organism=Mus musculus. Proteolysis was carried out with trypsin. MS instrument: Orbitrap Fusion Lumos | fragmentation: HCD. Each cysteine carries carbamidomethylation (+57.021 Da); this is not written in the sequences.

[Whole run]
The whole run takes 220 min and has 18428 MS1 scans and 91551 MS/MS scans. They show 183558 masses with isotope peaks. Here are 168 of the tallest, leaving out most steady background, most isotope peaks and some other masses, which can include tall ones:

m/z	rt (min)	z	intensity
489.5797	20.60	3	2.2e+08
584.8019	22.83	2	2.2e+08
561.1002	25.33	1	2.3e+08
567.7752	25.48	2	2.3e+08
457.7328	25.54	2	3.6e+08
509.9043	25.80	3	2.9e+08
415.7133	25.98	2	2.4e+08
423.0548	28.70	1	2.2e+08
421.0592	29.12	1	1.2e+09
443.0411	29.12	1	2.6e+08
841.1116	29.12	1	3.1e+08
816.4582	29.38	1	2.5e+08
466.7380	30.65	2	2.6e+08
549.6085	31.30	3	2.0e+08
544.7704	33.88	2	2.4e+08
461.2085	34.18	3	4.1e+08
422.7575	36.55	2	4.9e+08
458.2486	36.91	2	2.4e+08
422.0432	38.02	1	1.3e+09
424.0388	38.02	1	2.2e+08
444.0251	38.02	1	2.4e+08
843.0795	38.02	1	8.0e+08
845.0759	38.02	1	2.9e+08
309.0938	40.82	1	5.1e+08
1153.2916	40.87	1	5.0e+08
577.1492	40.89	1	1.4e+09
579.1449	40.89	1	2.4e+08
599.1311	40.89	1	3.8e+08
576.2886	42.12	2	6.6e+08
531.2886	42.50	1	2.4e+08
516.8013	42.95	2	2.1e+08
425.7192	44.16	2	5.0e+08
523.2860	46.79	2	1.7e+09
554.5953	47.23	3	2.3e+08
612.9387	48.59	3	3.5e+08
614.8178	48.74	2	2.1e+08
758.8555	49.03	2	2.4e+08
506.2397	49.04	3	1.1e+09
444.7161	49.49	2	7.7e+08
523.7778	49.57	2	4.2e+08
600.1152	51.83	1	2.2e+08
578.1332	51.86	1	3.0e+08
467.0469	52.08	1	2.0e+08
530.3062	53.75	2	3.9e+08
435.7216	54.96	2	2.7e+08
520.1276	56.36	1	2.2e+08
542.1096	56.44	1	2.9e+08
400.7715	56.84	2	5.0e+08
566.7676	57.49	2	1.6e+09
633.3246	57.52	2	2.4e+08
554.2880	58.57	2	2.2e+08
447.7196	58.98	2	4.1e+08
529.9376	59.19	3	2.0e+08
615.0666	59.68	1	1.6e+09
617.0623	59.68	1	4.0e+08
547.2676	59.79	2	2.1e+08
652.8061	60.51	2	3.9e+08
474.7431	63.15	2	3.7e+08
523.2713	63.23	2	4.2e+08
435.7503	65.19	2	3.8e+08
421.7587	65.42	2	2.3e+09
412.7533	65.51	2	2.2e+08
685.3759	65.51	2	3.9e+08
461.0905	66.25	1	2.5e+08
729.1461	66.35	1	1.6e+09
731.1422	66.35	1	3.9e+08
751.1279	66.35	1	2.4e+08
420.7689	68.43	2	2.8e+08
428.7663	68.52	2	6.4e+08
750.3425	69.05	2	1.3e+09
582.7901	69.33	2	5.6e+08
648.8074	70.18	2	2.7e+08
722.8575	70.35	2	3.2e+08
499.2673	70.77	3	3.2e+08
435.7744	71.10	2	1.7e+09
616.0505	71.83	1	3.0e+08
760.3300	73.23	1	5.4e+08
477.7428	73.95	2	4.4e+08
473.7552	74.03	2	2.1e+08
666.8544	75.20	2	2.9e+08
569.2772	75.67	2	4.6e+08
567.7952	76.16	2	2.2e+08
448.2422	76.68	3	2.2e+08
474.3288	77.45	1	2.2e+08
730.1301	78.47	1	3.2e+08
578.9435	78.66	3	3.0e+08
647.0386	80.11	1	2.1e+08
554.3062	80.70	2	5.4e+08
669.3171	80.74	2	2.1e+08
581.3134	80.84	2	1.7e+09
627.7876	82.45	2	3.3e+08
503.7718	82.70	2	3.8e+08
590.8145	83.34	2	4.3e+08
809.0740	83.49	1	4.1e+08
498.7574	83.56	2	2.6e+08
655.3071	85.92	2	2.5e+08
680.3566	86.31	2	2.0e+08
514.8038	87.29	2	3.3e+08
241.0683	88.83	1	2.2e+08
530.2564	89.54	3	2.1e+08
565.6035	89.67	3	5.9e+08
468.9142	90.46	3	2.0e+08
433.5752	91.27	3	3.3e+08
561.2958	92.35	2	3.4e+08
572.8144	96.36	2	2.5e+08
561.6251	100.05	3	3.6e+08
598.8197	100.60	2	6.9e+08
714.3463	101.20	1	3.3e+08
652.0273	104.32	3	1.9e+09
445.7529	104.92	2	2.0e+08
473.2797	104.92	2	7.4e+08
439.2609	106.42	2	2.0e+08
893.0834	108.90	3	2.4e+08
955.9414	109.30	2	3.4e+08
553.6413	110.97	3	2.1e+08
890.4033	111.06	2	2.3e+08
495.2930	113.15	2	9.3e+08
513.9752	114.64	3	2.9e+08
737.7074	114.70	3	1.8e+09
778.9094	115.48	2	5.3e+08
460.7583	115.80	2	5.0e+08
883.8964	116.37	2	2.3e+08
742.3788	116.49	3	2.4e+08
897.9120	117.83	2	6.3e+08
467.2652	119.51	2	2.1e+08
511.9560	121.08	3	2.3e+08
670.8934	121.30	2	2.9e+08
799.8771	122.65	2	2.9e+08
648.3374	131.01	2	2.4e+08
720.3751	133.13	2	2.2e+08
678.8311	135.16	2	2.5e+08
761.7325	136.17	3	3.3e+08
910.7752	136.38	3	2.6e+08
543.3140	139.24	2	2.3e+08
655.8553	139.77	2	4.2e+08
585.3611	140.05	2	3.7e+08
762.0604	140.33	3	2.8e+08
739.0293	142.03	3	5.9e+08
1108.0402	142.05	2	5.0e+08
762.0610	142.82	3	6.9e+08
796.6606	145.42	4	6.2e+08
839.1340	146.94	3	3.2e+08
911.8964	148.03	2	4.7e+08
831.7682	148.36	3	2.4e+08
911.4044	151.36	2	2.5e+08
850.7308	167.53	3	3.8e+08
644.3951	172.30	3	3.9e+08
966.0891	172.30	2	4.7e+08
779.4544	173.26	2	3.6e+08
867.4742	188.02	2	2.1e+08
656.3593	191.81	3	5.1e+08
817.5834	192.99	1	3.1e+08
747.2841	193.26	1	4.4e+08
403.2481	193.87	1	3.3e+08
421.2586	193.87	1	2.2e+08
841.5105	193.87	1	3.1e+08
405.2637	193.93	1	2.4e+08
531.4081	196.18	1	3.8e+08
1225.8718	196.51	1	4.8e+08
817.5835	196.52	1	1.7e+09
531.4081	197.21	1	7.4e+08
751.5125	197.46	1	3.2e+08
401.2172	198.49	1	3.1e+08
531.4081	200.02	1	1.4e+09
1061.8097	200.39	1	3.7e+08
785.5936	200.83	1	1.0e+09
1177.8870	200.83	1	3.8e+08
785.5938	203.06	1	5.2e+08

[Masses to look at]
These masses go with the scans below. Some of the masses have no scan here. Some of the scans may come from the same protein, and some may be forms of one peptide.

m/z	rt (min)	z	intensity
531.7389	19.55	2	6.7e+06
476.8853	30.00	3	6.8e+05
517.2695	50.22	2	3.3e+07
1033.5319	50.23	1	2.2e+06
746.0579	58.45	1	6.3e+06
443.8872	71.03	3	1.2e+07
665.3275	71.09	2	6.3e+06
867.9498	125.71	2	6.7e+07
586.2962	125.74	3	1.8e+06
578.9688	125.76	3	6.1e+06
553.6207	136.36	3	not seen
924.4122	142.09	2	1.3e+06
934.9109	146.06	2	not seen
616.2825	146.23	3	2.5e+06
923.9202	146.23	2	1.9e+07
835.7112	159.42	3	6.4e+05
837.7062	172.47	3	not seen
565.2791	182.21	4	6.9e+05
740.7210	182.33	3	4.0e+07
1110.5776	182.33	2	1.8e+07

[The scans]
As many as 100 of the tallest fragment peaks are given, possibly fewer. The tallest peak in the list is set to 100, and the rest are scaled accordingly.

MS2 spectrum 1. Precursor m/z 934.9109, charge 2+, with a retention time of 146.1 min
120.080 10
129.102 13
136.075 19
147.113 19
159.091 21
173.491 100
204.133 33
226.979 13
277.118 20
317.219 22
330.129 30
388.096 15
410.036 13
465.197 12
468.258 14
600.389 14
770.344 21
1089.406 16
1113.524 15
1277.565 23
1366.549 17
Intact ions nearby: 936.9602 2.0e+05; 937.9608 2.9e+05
Fragment assignments:
147.11  y(1) +K
204.13  y(2) +G
317.22  y(3) +L
1277.57  y(10)
770.34  y(12)^2+ +YV
330.13  b(3) +DVD
1089.41  b(9)
1366.55  b(11) +NY
129.10  y(1)-18
136.08  immonium Y
159.09  immonium W
Candidate sequences:
#1 DVDYVCISDNYWLGK + a sodium ion in place of a proton (+21.982 Da) (site open) - fairly confident, 90%
Protein: Cytosolic non-specific dipeptidase (Cndp2, Q9D1A2)

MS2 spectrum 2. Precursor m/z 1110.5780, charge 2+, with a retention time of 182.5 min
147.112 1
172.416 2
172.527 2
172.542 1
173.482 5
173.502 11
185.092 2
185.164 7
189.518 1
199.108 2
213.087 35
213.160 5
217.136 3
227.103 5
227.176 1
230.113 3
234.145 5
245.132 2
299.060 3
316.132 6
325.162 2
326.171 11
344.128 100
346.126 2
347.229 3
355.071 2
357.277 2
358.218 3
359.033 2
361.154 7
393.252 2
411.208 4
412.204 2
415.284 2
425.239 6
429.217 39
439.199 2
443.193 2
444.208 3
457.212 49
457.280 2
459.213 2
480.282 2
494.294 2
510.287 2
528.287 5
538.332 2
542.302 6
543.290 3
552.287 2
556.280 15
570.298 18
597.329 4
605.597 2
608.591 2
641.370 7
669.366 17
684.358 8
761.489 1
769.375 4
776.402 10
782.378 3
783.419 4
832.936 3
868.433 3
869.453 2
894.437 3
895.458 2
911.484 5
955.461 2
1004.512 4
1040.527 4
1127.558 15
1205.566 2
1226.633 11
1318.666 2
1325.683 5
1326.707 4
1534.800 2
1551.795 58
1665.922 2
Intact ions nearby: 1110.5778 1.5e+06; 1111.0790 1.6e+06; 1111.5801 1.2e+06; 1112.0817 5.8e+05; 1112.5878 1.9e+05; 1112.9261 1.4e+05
Fragment assignments:
147.11  y(1) +K
234.15  y(2) +S
347.23  y(3) +L
510.29  y(4) +Y
597.33  y(5) +S
684.36  y(6) +S
783.42  y(7) +V
911.48  y(8) +Q
1040.53  y(9) +E
1127.56  y(10) +S
1226.63  y(11) +V
1325.68  y(12) +V
1551.80  y(14) +PE
776.40  y(14)^2+
832.94  y(15)^2+ +I
1004.51  y(18)^2+ +PDM
213.16  b(2) +LV
425.24  b(4) +PD
556.28  b(5) +M
669.37  b(6) +I
895.46  b(8) +PE
185.16  a(2)
528.29  a(5)
641.37  a(6)
326.17  internal PEV
344.13  internal PDM
443.19  internal VPDM
444.21  internal VSEQ
457.21  internal PDMI
Candidate sequences:
#1 LVPDMIPEVVSEQVSSYLSK - confident, 99%
Protein: Cytosolic non-specific dipeptidase (Cndp2, Q9D1A2)

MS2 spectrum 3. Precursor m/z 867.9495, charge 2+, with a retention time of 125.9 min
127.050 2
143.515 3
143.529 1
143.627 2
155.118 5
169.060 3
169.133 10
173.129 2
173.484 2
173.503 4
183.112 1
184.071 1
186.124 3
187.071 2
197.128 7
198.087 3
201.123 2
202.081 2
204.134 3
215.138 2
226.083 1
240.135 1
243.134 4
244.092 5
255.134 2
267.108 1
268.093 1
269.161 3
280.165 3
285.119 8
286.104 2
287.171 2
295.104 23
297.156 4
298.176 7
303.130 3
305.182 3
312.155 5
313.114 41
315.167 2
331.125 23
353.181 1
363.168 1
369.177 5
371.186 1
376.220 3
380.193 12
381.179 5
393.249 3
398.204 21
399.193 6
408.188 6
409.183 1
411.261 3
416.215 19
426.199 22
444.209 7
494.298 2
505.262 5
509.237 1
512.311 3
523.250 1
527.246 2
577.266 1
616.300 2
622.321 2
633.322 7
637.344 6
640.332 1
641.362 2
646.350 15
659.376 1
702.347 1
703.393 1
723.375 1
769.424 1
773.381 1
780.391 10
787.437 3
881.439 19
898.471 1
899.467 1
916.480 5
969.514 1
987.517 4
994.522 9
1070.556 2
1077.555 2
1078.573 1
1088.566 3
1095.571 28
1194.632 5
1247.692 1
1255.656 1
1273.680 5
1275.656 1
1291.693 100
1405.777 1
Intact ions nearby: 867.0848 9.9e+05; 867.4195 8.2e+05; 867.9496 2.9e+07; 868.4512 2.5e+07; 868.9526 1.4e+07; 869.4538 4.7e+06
Fragment assignments:
204.13  y(2) +GK
305.18  y(3) +T
376.22  y(4) +A
505.26  y(5) +E
633.32  y(6) +Q
780.39  y(7) +F
881.44  y(8) +T
994.52  y(9) +L
1095.57  y(10) +T
1194.63  y(11) +V
1291.69  y(12) +P
646.35  y(12)^2+
187.07  b(2) +EG
244.09  b(3) +G
331.13  b(4) +S
444.21  b(5) +I
640.33  b(7) +PV
186.12  y(2)-18
287.17  y(3)-18
616.30  y(6)-17
1077.56  y(10)-18
1273.68  y(12)-18
637.34  y(12)-18^2+
169.06  b(2)-18
226.08  b(3)-18
313.11  b(4)-18
426.20  b(5)-18
523.25  b(6)-18
622.32  b(7)-18
723.38  b(8)-18
303.13  a(4)
416.22  a(5)
169.13  internal PV-28
173.13  internal SI-28
183.11  internal SI-18
184.07  internal GGS-18
197.13  internal PV
201.12  internal SI
202.08  internal GGS
215.14  internal TL
280.17  internal SIP-18
298.18  internal SIP
315.17  internal GGSI
411.26  internal IPVT
512.31  internal PVTLT
659.38  internal PVTLTF
Candidate sequences:
#1 EGGSIPVTLTFQEATGK - confident, 99%
Protein: Cytosolic non-specific dipeptidase (Cndp2, Q9D1A2)

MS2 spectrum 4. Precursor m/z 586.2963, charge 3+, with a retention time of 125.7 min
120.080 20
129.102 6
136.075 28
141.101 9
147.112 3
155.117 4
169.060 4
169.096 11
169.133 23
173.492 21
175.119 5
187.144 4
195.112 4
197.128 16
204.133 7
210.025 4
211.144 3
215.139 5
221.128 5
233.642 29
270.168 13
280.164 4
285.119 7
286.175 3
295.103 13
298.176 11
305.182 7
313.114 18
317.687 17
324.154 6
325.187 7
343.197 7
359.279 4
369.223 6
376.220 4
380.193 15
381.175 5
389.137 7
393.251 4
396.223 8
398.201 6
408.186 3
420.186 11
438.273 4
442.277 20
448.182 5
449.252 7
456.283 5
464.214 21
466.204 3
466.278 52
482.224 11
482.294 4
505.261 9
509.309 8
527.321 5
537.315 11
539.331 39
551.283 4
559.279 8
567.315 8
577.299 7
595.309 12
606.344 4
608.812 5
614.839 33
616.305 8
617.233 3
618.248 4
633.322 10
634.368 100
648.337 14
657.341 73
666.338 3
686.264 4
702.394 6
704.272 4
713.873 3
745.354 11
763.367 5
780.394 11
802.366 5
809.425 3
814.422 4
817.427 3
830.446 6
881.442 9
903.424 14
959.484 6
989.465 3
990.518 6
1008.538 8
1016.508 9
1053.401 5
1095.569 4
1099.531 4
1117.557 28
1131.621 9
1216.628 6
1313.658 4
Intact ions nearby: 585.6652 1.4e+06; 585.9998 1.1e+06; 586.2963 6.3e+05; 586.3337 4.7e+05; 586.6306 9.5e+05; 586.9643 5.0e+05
Fragment assignments: -
Candidate sequences: no reliable match

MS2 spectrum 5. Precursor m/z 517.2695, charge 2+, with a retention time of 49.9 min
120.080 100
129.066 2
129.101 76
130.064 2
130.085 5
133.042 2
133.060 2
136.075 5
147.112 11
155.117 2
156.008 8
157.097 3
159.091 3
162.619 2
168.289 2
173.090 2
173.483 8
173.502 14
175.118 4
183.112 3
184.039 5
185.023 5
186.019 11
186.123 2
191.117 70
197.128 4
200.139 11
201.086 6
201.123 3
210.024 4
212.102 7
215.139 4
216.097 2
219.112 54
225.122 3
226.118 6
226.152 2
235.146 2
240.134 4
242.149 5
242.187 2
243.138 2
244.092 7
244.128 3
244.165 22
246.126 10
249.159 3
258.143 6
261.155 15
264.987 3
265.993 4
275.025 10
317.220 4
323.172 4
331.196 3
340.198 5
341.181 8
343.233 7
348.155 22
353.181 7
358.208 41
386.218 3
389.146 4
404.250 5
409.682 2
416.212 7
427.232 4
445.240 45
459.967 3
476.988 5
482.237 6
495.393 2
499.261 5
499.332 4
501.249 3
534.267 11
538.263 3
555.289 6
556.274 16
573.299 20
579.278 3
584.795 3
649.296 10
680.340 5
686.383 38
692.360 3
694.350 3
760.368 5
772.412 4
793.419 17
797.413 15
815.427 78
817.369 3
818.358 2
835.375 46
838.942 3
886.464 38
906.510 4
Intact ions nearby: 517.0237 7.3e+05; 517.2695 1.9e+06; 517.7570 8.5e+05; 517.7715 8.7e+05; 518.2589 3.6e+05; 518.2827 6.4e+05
Fragment assignments:
147.11  y(1) +K
261.16  y(2) +N
358.21  y(3) +P
445.24  y(4) +S
573.30  y(5) +Q
686.38  y(6) +L
815.43  y(7) +E
886.46  y(8) +A
219.11  b(2) +FA
348.16  b(3) +E
129.10  y(1)-18
130.09  y(1)-17
244.13  y(2)-17
340.20  y(3)-18
341.18  y(3)-17
427.23  y(4)-18
555.29  y(5)-18
556.27  y(5)-17
797.41  y(7)-18
191.12  a(2)
173.09  internal AE-28
201.09  internal AE
212.10  internal PN
216.10  internal QS
242.15  internal LQ
120.08  immonium F
Candidate sequences:
#1 FAELQSPNK - confident, 99%
Protein: Cytosolic non-specific dipeptidase (Cndp2, Q9D1A2)
Probable co-eluting peptide: AKWDSWNK/2 at m/z 517.76, with b(2) 200.14, b(3) 386.22, b(4) 501.25, y(4) 534.27, y(5) 649.30, y(6) 835.38

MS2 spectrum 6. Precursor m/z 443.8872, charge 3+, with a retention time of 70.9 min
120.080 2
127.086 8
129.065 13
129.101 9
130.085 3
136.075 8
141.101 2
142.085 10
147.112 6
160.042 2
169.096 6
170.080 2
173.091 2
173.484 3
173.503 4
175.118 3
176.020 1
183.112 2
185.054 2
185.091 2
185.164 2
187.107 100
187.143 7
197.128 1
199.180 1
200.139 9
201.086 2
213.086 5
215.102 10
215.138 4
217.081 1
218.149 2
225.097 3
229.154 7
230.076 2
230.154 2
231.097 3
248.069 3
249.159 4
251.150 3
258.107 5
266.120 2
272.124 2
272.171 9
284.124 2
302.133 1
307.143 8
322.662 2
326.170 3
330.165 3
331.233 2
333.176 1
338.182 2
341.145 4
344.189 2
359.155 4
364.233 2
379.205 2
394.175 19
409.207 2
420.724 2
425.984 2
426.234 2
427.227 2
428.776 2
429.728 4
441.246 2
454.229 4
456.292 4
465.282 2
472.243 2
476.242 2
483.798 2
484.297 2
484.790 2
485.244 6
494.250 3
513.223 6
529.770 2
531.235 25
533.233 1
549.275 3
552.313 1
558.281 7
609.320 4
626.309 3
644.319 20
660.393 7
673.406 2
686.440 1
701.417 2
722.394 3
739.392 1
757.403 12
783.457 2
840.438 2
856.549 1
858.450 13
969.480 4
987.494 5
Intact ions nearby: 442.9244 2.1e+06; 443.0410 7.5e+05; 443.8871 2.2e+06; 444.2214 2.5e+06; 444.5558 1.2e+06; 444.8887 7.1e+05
Fragment assignments:
147.11  y(1) +K
307.14  y(2) +C
394.18  y(3) +S
531.24  y(4) +H
266.12  y(4)^2+
644.32  y(5) +L
322.66  y(5)^2+
757.40  y(6) +L
379.21  y(6)^2+
858.45  y(7) +T
429.73  y(7)^2+
987.49  y(8) +E
494.25  y(8)^2+
529.77  y(9)^2+ +A
558.28  y(10)^2+ +G
215.10  b(2) +DV
272.12  b(3) +G
129.10  y(1)-18
130.09  y(1)-17
513.22  y(4)-18
626.31  y(5)-18
739.39  y(6)-18
840.44  y(7)-18
420.72  y(7)-18^2+
969.48  y(8)-18
485.24  y(8)-18^2+
549.28  y(10)-18^2+
187.11  a(2)
129.07  internal GA
173.09  internal AE-28
187.14  internal TL-28
197.13  internal TL-18
201.09  internal AE
213.09  internal ET-18
215.14  internal TL
225.10  internal HS
231.10  internal ET
248.07  internal SC
251.15  internal LH
258.11  internal GAE
284.12  internal AET-18
302.13  internal AET
338.18  internal LHS
359.16  internal GAET
364.23  internal LLH
465.28  internal TLLH
Candidate sequences:
#1 DVGAETLLHSCK - confident, 99%
Protein: Cytosolic non-specific dipeptidase (Cndp2, Q9D1A2)

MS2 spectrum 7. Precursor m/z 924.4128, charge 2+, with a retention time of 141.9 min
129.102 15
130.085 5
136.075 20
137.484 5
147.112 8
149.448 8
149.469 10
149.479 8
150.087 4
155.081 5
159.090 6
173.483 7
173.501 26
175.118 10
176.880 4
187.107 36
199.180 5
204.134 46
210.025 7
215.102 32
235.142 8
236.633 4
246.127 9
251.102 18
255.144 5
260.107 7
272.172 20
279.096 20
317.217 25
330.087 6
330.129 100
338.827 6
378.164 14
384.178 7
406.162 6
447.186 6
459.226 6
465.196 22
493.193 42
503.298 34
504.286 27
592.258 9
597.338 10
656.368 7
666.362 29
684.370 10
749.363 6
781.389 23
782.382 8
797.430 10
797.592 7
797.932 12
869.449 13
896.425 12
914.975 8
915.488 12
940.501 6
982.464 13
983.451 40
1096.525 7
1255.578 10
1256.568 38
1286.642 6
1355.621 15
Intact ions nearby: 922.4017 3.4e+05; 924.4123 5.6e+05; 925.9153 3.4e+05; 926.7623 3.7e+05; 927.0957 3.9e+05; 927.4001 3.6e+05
Compared with scan 1, the neutral mass is about 21.00 Da lighter. The peaks in common include scan 1's b(3), y(1), y(2) and y(3). Shifted by that mass: that scan's y(10) to 1256.57.
Fragment assignments:
147.11  y(1) +K
204.13  y(2) +G
317.22  y(3) +L
503.30  y(4) +W
666.36  y(5) +Y
781.39  y(6) +N[Deamidated]
896.43  y(7) +D
983.45  y(8) +S
1096.53  y(9) +I
1256.57  y(10) +C
1355.62  y(11) +V
215.10  b(2) +DV
330.13  b(3) +D
493.19  b(4) +Y
592.26  b(5) +V
129.10  y(1)-18
130.09  y(1)-17
187.11  a(2)
465.20  a(4)
251.10  internal DY-28
260.11  internal VC
279.10  internal DY
378.16  internal VDY
136.08  immonium Y
159.09  immonium W
Candidate sequences:
#1 DVDYVCISDN[Deamidated]YWLGK - confident, 99%
Protein: Cytosolic non-specific dipeptidase (Cndp2, Q9D1A2)

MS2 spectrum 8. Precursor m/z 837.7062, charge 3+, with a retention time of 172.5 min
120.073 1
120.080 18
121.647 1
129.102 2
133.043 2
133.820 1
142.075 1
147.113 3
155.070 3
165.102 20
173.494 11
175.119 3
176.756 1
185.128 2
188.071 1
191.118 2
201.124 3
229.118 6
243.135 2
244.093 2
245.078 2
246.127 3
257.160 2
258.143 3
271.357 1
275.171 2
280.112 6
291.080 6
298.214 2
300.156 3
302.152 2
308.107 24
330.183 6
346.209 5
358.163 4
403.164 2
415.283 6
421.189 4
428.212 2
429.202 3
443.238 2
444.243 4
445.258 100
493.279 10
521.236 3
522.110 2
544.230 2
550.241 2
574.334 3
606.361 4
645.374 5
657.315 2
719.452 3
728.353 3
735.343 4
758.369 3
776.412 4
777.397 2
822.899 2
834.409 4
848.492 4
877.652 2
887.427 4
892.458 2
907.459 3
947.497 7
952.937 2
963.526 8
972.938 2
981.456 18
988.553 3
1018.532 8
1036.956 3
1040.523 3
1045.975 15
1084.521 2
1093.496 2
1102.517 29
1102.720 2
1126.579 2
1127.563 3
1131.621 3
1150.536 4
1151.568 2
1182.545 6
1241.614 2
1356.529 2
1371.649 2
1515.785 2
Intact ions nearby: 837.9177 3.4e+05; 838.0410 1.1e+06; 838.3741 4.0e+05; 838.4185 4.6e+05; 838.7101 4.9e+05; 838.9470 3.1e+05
Fragment assignments:
147.11  y(1) +K
275.17  y(2) +Q
346.21  y(3) +A
493.28  y(4) +F
606.36  y(5) +I
719.45  y(6) +L
848.49  y(7) +E
963.53  y(8) +D
1371.65  y(12)
758.37  y(14)^2+ +SG
822.90  y(15)^2+ +E
887.43  y(16)^2+ +E
952.94  y(17)^2+ +M
981.46  y(18)^2+ +G
1045.98  y(19)^2+ +E
1102.52  y(20)^2+ +L
735.34  y(20)^3+
1182.55  y(21)^2+ +C
308.11  b(2) +FC
421.19  b(3) +L
550.24  b(4) +E
129.10  y(1)-18
257.16  y(2)-18
258.14  y(2)-17
972.94  y(18)-17^2+
1036.96  y(19)-18^2+
1093.50  y(20)-18^2+
280.11  a(2)
300.16  internal LEG
358.16  internal LDE
403.16  internal CLE
120.08  immonium F
133.04  immonium C(cam)
Candidate sequences:
#1 FCLEGMEESGSEGLDELIFAQK with a sodium ion in place of a proton (+21.982 Da); the site is not settled - fairly confident, 90%
Protein: Cytosolic non-specific dipeptidase (Cndp2, Q9D1A2)

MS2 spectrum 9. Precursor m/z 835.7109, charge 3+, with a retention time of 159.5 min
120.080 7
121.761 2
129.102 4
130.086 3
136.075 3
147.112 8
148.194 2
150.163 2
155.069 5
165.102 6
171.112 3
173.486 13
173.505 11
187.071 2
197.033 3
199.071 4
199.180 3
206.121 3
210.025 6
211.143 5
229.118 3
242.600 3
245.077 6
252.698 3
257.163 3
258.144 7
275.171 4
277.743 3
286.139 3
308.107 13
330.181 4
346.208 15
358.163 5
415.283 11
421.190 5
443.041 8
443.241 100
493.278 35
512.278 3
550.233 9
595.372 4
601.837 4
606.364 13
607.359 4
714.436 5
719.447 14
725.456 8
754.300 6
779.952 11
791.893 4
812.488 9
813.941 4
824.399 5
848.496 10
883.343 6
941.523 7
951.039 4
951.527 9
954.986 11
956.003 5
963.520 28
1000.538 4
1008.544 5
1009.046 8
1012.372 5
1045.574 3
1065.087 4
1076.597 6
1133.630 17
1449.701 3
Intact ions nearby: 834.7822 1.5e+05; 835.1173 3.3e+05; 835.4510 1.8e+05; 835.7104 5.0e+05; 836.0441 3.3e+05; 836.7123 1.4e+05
Compared with scan 8, this peptide measures about 5.99 Da lighter. Recurring here: that scan's y(1), y(2), y(3), y(4), y(5), y(6), y(7) and y(8).
Fragment assignments:
147.11  y(1) +K
275.17  y(2) +Q
346.21  y(3) +A
493.28  y(4) +F
606.36  y(5) +I
719.45  y(6) +L
848.50  y(7) +E
963.52  y(8) +D
1076.60  y(9) +L
1133.63  y(10) +G
308.11  b(2) +FC
421.19  b(3) +L
550.23  b(4) +E
754.30  b(6) +GM[Oxidation]
883.34  b(7) +E
1012.37  b(8) +E
129.10  y(1)-18
130.09  y(1)-17
257.16  y(2)-18
258.14  y(2)-17
286.14  internal GLD
358.16  internal LDE
120.08  immonium F
Candidate sequences:
#1 FCLEGM[Oxidation]EESGSEGLDELIFAQK - confident, 99%
Protein: Cytosolic non-specific dipeptidase (Cndp2, Q9D1A2)

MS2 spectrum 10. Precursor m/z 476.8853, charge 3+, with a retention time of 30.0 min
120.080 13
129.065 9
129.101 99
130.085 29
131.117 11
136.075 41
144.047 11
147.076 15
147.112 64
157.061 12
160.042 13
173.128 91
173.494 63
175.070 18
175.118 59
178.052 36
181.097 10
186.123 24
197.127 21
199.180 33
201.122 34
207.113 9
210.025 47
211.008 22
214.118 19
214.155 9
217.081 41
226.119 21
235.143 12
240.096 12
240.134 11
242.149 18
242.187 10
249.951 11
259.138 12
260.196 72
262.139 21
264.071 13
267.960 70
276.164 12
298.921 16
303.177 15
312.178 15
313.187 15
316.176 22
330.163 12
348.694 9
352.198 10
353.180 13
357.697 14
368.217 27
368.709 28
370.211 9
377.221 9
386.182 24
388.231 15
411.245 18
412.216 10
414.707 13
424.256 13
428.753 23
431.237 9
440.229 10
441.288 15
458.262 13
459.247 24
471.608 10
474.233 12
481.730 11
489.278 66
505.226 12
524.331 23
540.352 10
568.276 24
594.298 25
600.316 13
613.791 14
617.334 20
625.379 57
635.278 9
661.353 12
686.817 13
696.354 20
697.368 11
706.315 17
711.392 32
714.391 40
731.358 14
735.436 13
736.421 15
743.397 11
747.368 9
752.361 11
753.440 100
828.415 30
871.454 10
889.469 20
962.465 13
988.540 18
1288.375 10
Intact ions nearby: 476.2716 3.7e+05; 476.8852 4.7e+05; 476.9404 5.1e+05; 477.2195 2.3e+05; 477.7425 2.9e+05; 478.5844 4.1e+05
Fragment assignments:
175.12  y(1) +R
303.18  y(3) +AG
431.24  y(4) +Q
594.30  y(5) +Y
731.36  y(6) +H
828.42  y(7) +P
414.71  y(7)^2+
613.79  y(10)^2+ +FNH
175.07  a(2)
120.08  immonium F
136.08  immonium Y
Candidate sequences:
#1 SDFNHPHYQAGR - fairly confident, 90%
Protein: Cytosolic non-specific dipeptidase (Cndp2, Q9D1A2)

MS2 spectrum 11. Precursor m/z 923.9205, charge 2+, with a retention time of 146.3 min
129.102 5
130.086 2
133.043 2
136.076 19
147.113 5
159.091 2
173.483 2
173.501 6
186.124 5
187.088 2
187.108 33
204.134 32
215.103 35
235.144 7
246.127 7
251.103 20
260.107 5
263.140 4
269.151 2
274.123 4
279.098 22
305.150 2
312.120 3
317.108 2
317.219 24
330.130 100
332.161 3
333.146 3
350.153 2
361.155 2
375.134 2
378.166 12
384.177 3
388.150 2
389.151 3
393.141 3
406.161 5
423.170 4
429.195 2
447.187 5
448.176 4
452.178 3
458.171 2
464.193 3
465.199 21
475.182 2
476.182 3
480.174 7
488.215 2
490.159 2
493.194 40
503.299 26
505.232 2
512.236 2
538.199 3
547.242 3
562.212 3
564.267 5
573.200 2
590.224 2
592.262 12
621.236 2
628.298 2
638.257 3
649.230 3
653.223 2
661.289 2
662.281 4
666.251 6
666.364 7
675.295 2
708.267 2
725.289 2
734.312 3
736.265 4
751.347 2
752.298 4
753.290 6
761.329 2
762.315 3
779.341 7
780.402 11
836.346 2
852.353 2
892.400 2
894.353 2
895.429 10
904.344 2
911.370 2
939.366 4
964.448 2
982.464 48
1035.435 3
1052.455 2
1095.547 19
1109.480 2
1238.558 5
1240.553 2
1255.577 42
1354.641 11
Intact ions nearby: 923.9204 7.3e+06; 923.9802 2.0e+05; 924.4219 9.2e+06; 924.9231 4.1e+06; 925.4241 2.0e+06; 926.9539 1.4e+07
Relative to scan 7, this peptide measures about 0.98 Da lighter. The peaks in common include scan 7's b(3), b(4), b(5), y(1), y(2), y(3), y(4) and y(5). Moved by the same mass: scan 7's y(6) to 780.40, y(7) to 895.43, y(8) to 982.46, y(9) to 1095.55, y(10) to 1255.58.
Fragment assignments:
147.11  y(1) +K
204.13  y(2) +G
317.22  y(3) +L
503.30  y(4) +W
666.36  y(5) +Y
780.40  y(6) +N
895.43  y(7) +D
982.46  y(8) +S
1095.55  y(9) +I
1255.58  y(10) +C
628.30  y(10)^2+
1354.64  y(11) +V
215.10  b(2) +DV
330.13  b(3) +D
493.19  b(4) +Y
592.26  b(5) +V
752.30  b(6) +C
129.10  y(1)-18
130.09  y(1)-17
186.12  y(2)-18
964.45  y(8)-18
1238.56  y(10)-17
312.12  b(3)-18
475.18  b(4)-18
187.11  a(2)
465.20  a(4)
564.27  a(5)
235.14  internal YV-28
246.13  internal CI-28
251.10  internal DY-28
260.11  internal VC
263.14  internal YV
274.12  internal CI
279.10  internal DY
317.11  internal SDN
350.15  internal YW
361.16  internal CIS
378.17  internal VDY
393.14  internal DNY
423.17  internal YVC
464.19  internal NYW
476.18  internal CISD
480.17  internal SDNY
538.20  internal DYVC
133.04  immonium C(cam)
136.08  immonium Y
159.09  immonium W
Candidate sequences:
#1 DVDYVCISDNYWLGK - confident, 99%
Protein: Cytosolic non-specific dipeptidase (Cndp2, Q9D1A2)

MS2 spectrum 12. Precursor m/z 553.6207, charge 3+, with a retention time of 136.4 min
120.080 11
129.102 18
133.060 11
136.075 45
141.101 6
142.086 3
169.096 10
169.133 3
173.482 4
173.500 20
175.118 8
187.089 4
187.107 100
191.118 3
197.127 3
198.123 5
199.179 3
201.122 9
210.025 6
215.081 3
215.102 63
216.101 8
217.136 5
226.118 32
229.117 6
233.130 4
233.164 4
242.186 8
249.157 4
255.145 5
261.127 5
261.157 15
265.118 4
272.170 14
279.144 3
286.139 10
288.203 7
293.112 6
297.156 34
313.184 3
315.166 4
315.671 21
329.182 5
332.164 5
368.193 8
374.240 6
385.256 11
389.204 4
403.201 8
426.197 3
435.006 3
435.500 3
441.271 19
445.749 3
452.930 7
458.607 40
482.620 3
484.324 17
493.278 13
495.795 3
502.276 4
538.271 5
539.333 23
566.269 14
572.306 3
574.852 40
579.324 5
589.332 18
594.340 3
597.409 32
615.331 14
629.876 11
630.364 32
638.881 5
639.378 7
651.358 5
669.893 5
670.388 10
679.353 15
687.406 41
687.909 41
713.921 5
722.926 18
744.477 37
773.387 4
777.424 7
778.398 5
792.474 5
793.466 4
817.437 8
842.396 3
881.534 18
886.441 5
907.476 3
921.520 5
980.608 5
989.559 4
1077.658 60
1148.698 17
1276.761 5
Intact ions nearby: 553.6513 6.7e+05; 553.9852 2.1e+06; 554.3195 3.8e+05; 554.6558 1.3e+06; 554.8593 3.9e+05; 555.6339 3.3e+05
Fragment assignments:
133.06  y(1) +N
261.16  y(2) +K
374.24  y(3) +L
589.33  y(5) +SQ
817.44  y(7) +EV
261.13  b(2) +M[Oxidation]L
332.16  b(3) +A
403.20  b(4) +A
566.27  b(5) +Y
679.35  b(6) +L
842.40  b(7) +Y
572.31  y(5)-17
670.39  y(6)-18
197.13  b(2)-64
233.13  a(2)
538.27  a(5)
136.08  immonium Y
Candidate sequences:
#1 M[Oxidation]LAAYLYEVSQLKN - fairly confident, 90%
Protein: Cytosolic non-specific dipeptidase (Cndp2, Q9D1A2)
Probable co-eluting peptide: DVAPQAPVHFLVIPR/3 at m/z 553.65, with y(1) 175.12, b(2) 215.10, y(2) 272.17, b(3) 286.14, y(3) 385.26, y(4) 484.32, y(5) 597.41, y(6) 744.48, y(7) 881.53, y(8) 980.61, y(9) 1077.66, y(10) 1148.70

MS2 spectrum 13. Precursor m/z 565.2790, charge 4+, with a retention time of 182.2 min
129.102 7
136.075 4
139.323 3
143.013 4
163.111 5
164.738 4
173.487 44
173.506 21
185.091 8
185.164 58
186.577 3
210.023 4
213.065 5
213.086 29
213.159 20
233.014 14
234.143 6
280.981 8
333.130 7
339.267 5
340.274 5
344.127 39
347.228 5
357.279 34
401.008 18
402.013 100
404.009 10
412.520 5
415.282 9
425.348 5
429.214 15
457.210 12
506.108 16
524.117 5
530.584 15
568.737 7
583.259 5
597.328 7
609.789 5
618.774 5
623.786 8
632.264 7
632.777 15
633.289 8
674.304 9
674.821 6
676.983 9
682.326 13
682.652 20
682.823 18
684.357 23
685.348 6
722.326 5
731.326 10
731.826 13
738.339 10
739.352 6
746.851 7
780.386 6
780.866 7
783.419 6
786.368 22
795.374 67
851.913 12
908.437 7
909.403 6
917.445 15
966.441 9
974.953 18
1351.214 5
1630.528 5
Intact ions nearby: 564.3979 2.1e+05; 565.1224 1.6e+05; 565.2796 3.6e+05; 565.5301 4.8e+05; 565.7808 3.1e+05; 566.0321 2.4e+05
Against scan 2, this peptide measures about 37.95 Da heavier. The peaks in common include scan 2's b(2), y(2), y(3), y(5), y(6) and y(7). Moved by the same mass, divided by the ion's charge: that scan's y(14)^2+ to 795.37, y(15)^2+ to 851.91.
Fragment assignments:
234.14  y(2) +SK
347.23  y(3) +L
597.33  y(5) +SY
684.36  y(6) +S
783.42  y(7) +V
583.26  y(10)^2+ +SE[Cation:Ca]Q
682.33  y(12)^2+ +VV
746.85  y(13)^2+ +E
795.37  y(14)^2+ +P
851.91  y(15)^2+ +I
917.45  y(16)^2+ +M
974.95  y(17)^2+ +D
213.16  b(2) +LV
129.10  y(1)-18
623.79  y(11)-18^2+
738.34  y(13)-17^2+
786.37  y(14)-18^2+
908.44  y(16)-18^2+
966.44  y(17)-17^2+
185.16  a(2)
344.13  internal PDM
457.21  internal PDMI
136.08  immonium Y
682.82  y(12)^2+ iso1
Candidate sequences:
#1 LVPDMIPEVVSEQVSSYLSK, carrying a calcium ion in place of two protons (+37.947 Da) at an undetermined site - fairly confident, 90%
Protein: Cytosolic non-specific dipeptidase (Cndp2, Q9D1A2)

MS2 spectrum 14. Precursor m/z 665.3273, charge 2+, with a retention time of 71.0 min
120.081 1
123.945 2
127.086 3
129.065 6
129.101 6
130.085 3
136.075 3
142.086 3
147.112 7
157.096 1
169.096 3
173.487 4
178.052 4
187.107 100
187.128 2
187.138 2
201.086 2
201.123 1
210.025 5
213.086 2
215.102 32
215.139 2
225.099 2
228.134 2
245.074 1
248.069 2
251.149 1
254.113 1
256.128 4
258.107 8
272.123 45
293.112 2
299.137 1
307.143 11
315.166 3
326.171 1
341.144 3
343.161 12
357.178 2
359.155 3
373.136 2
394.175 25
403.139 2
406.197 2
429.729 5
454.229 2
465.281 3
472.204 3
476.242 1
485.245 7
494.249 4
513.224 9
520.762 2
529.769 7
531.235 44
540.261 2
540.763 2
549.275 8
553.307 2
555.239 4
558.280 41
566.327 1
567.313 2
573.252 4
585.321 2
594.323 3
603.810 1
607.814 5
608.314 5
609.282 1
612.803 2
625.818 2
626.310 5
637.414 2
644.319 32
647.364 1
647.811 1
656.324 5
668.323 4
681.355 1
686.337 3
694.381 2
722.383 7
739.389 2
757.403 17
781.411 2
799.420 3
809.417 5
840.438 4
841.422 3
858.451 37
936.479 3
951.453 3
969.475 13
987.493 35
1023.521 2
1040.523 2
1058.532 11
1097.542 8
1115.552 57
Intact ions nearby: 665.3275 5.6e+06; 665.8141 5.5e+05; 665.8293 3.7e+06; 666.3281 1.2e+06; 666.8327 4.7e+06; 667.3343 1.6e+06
The same neutral mass as scan 6, at another charge and at about the same time. Recurring here: scan 6's y(5), y(6), y(7), y(7)^2+, y(8), y(8)^2+, y(9)^2+ and y(10)^2+.
Fragment assignments:
147.11  y(1) +K
307.14  y(2) +C
394.18  y(3) +S
531.24  y(4) +H
644.32  y(5) +L
757.40  y(6) +L
858.45  y(7) +T
429.73  y(7)^2+
987.49  y(8) +E
494.25  y(8)^2+
1058.53  y(9) +A
529.77  y(9)^2+
1115.55  y(10) +G
558.28  y(10)^2+
607.81  y(11)^2+ +V
215.10  b(2) +DV
272.12  b(3) +G
343.16  b(4) +A
472.20  b(5) +E
573.25  b(6) +T
686.34  b(7) +L
799.42  b(8) +L
936.48  b(9) +H
129.10  y(1)-18
130.09  y(1)-17
513.22  y(4)-18
626.31  y(5)-18
739.39  y(6)-18
840.44  y(7)-18
841.42  y(7)-17
969.48  y(8)-18
485.25  y(8)-18^2+
1040.52  y(9)-18
520.76  y(9)-18^2+
1097.54  y(10)-18
549.28  y(10)-18^2+
254.11  b(3)-18
555.24  b(6)-18
668.32  b(7)-18
781.41  b(8)-18
187.11  a(2)
315.17  a(4)
656.32  prec-18^2+
129.07  internal GA
157.10  internal VG
201.09  internal AE
215.14  internal TL
225.10  internal HS
228.13  internal VGA
248.07  internal SC
251.15  internal LH
258.11  internal GAE
357.18  internal VGAE
359.16  internal GAET
465.28  internal TLLH
608.31  y(11)^2+ iso1
Candidate sequences:
#1 DVGAETLLHSCK - confident, 99%
Protein: Cytosolic non-specific dipeptidase (Cndp2, Q9D1A2)

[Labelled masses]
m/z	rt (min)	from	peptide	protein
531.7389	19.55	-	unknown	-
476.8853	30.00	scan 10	SDFNHPHYQAGR	Cndp2
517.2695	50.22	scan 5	FAELQSPNK	Cndp2
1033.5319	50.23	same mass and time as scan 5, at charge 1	FAELQSPNK	Cndp2
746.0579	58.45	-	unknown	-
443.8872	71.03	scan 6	DVGAETLLHSCK	Cndp2
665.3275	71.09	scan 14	DVGAETLLHSCK	Cndp2
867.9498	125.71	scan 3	EGGSIPVTLTFQEATGK	Cndp2
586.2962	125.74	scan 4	unknown	-
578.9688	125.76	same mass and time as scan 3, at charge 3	EGGSIPVTLTFQEATGK	Cndp2
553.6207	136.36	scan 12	M[Oxidation]LAAYLYEVSQLKN	Cndp2
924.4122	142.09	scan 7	DVDYVCISDN[Deamidated]YWLGK	Cndp2
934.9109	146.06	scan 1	DVDYVCISDNYWLGK with a sodium ion in place of a proton (+21.982 Da); the site is not settled	Cndp2
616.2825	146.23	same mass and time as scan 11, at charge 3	DVDYVCISDNYWLGK	Cndp2
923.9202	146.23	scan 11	DVDYVCISDNYWLGK	Cndp2
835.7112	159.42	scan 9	FCLEGM[Oxidation]EESGSEGLDELIFAQK	Cndp2
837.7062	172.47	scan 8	FCLEGMEESGSEGLDELIFAQK, carrying a sodium ion in place of a proton (+21.982 Da) at an undetermined site	Cndp2
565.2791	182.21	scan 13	LVPDMIPEVVSEQVSSYLSK with a calcium ion in place of two protons (+37.947 Da); the site is not settled	Cndp2
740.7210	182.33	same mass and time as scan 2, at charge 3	LVPDMIPEVVSEQVSSYLSK	Cndp2
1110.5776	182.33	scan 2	LVPDMIPEVVSEQVSSYLSK	Cndp2

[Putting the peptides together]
- Scans 1, 2, 3, 5, 6, 7, 8, 9, 10, 11, 12, 13 and 14: 8 peptides of Cytosolic non-specific dipeptidase (Cndp2, Q9D1A2). These scans cover residues 160-181, 187-201, 290-301, 344-363, 365-373, 387-398, 414-430 and 462-475 of its 475 residues.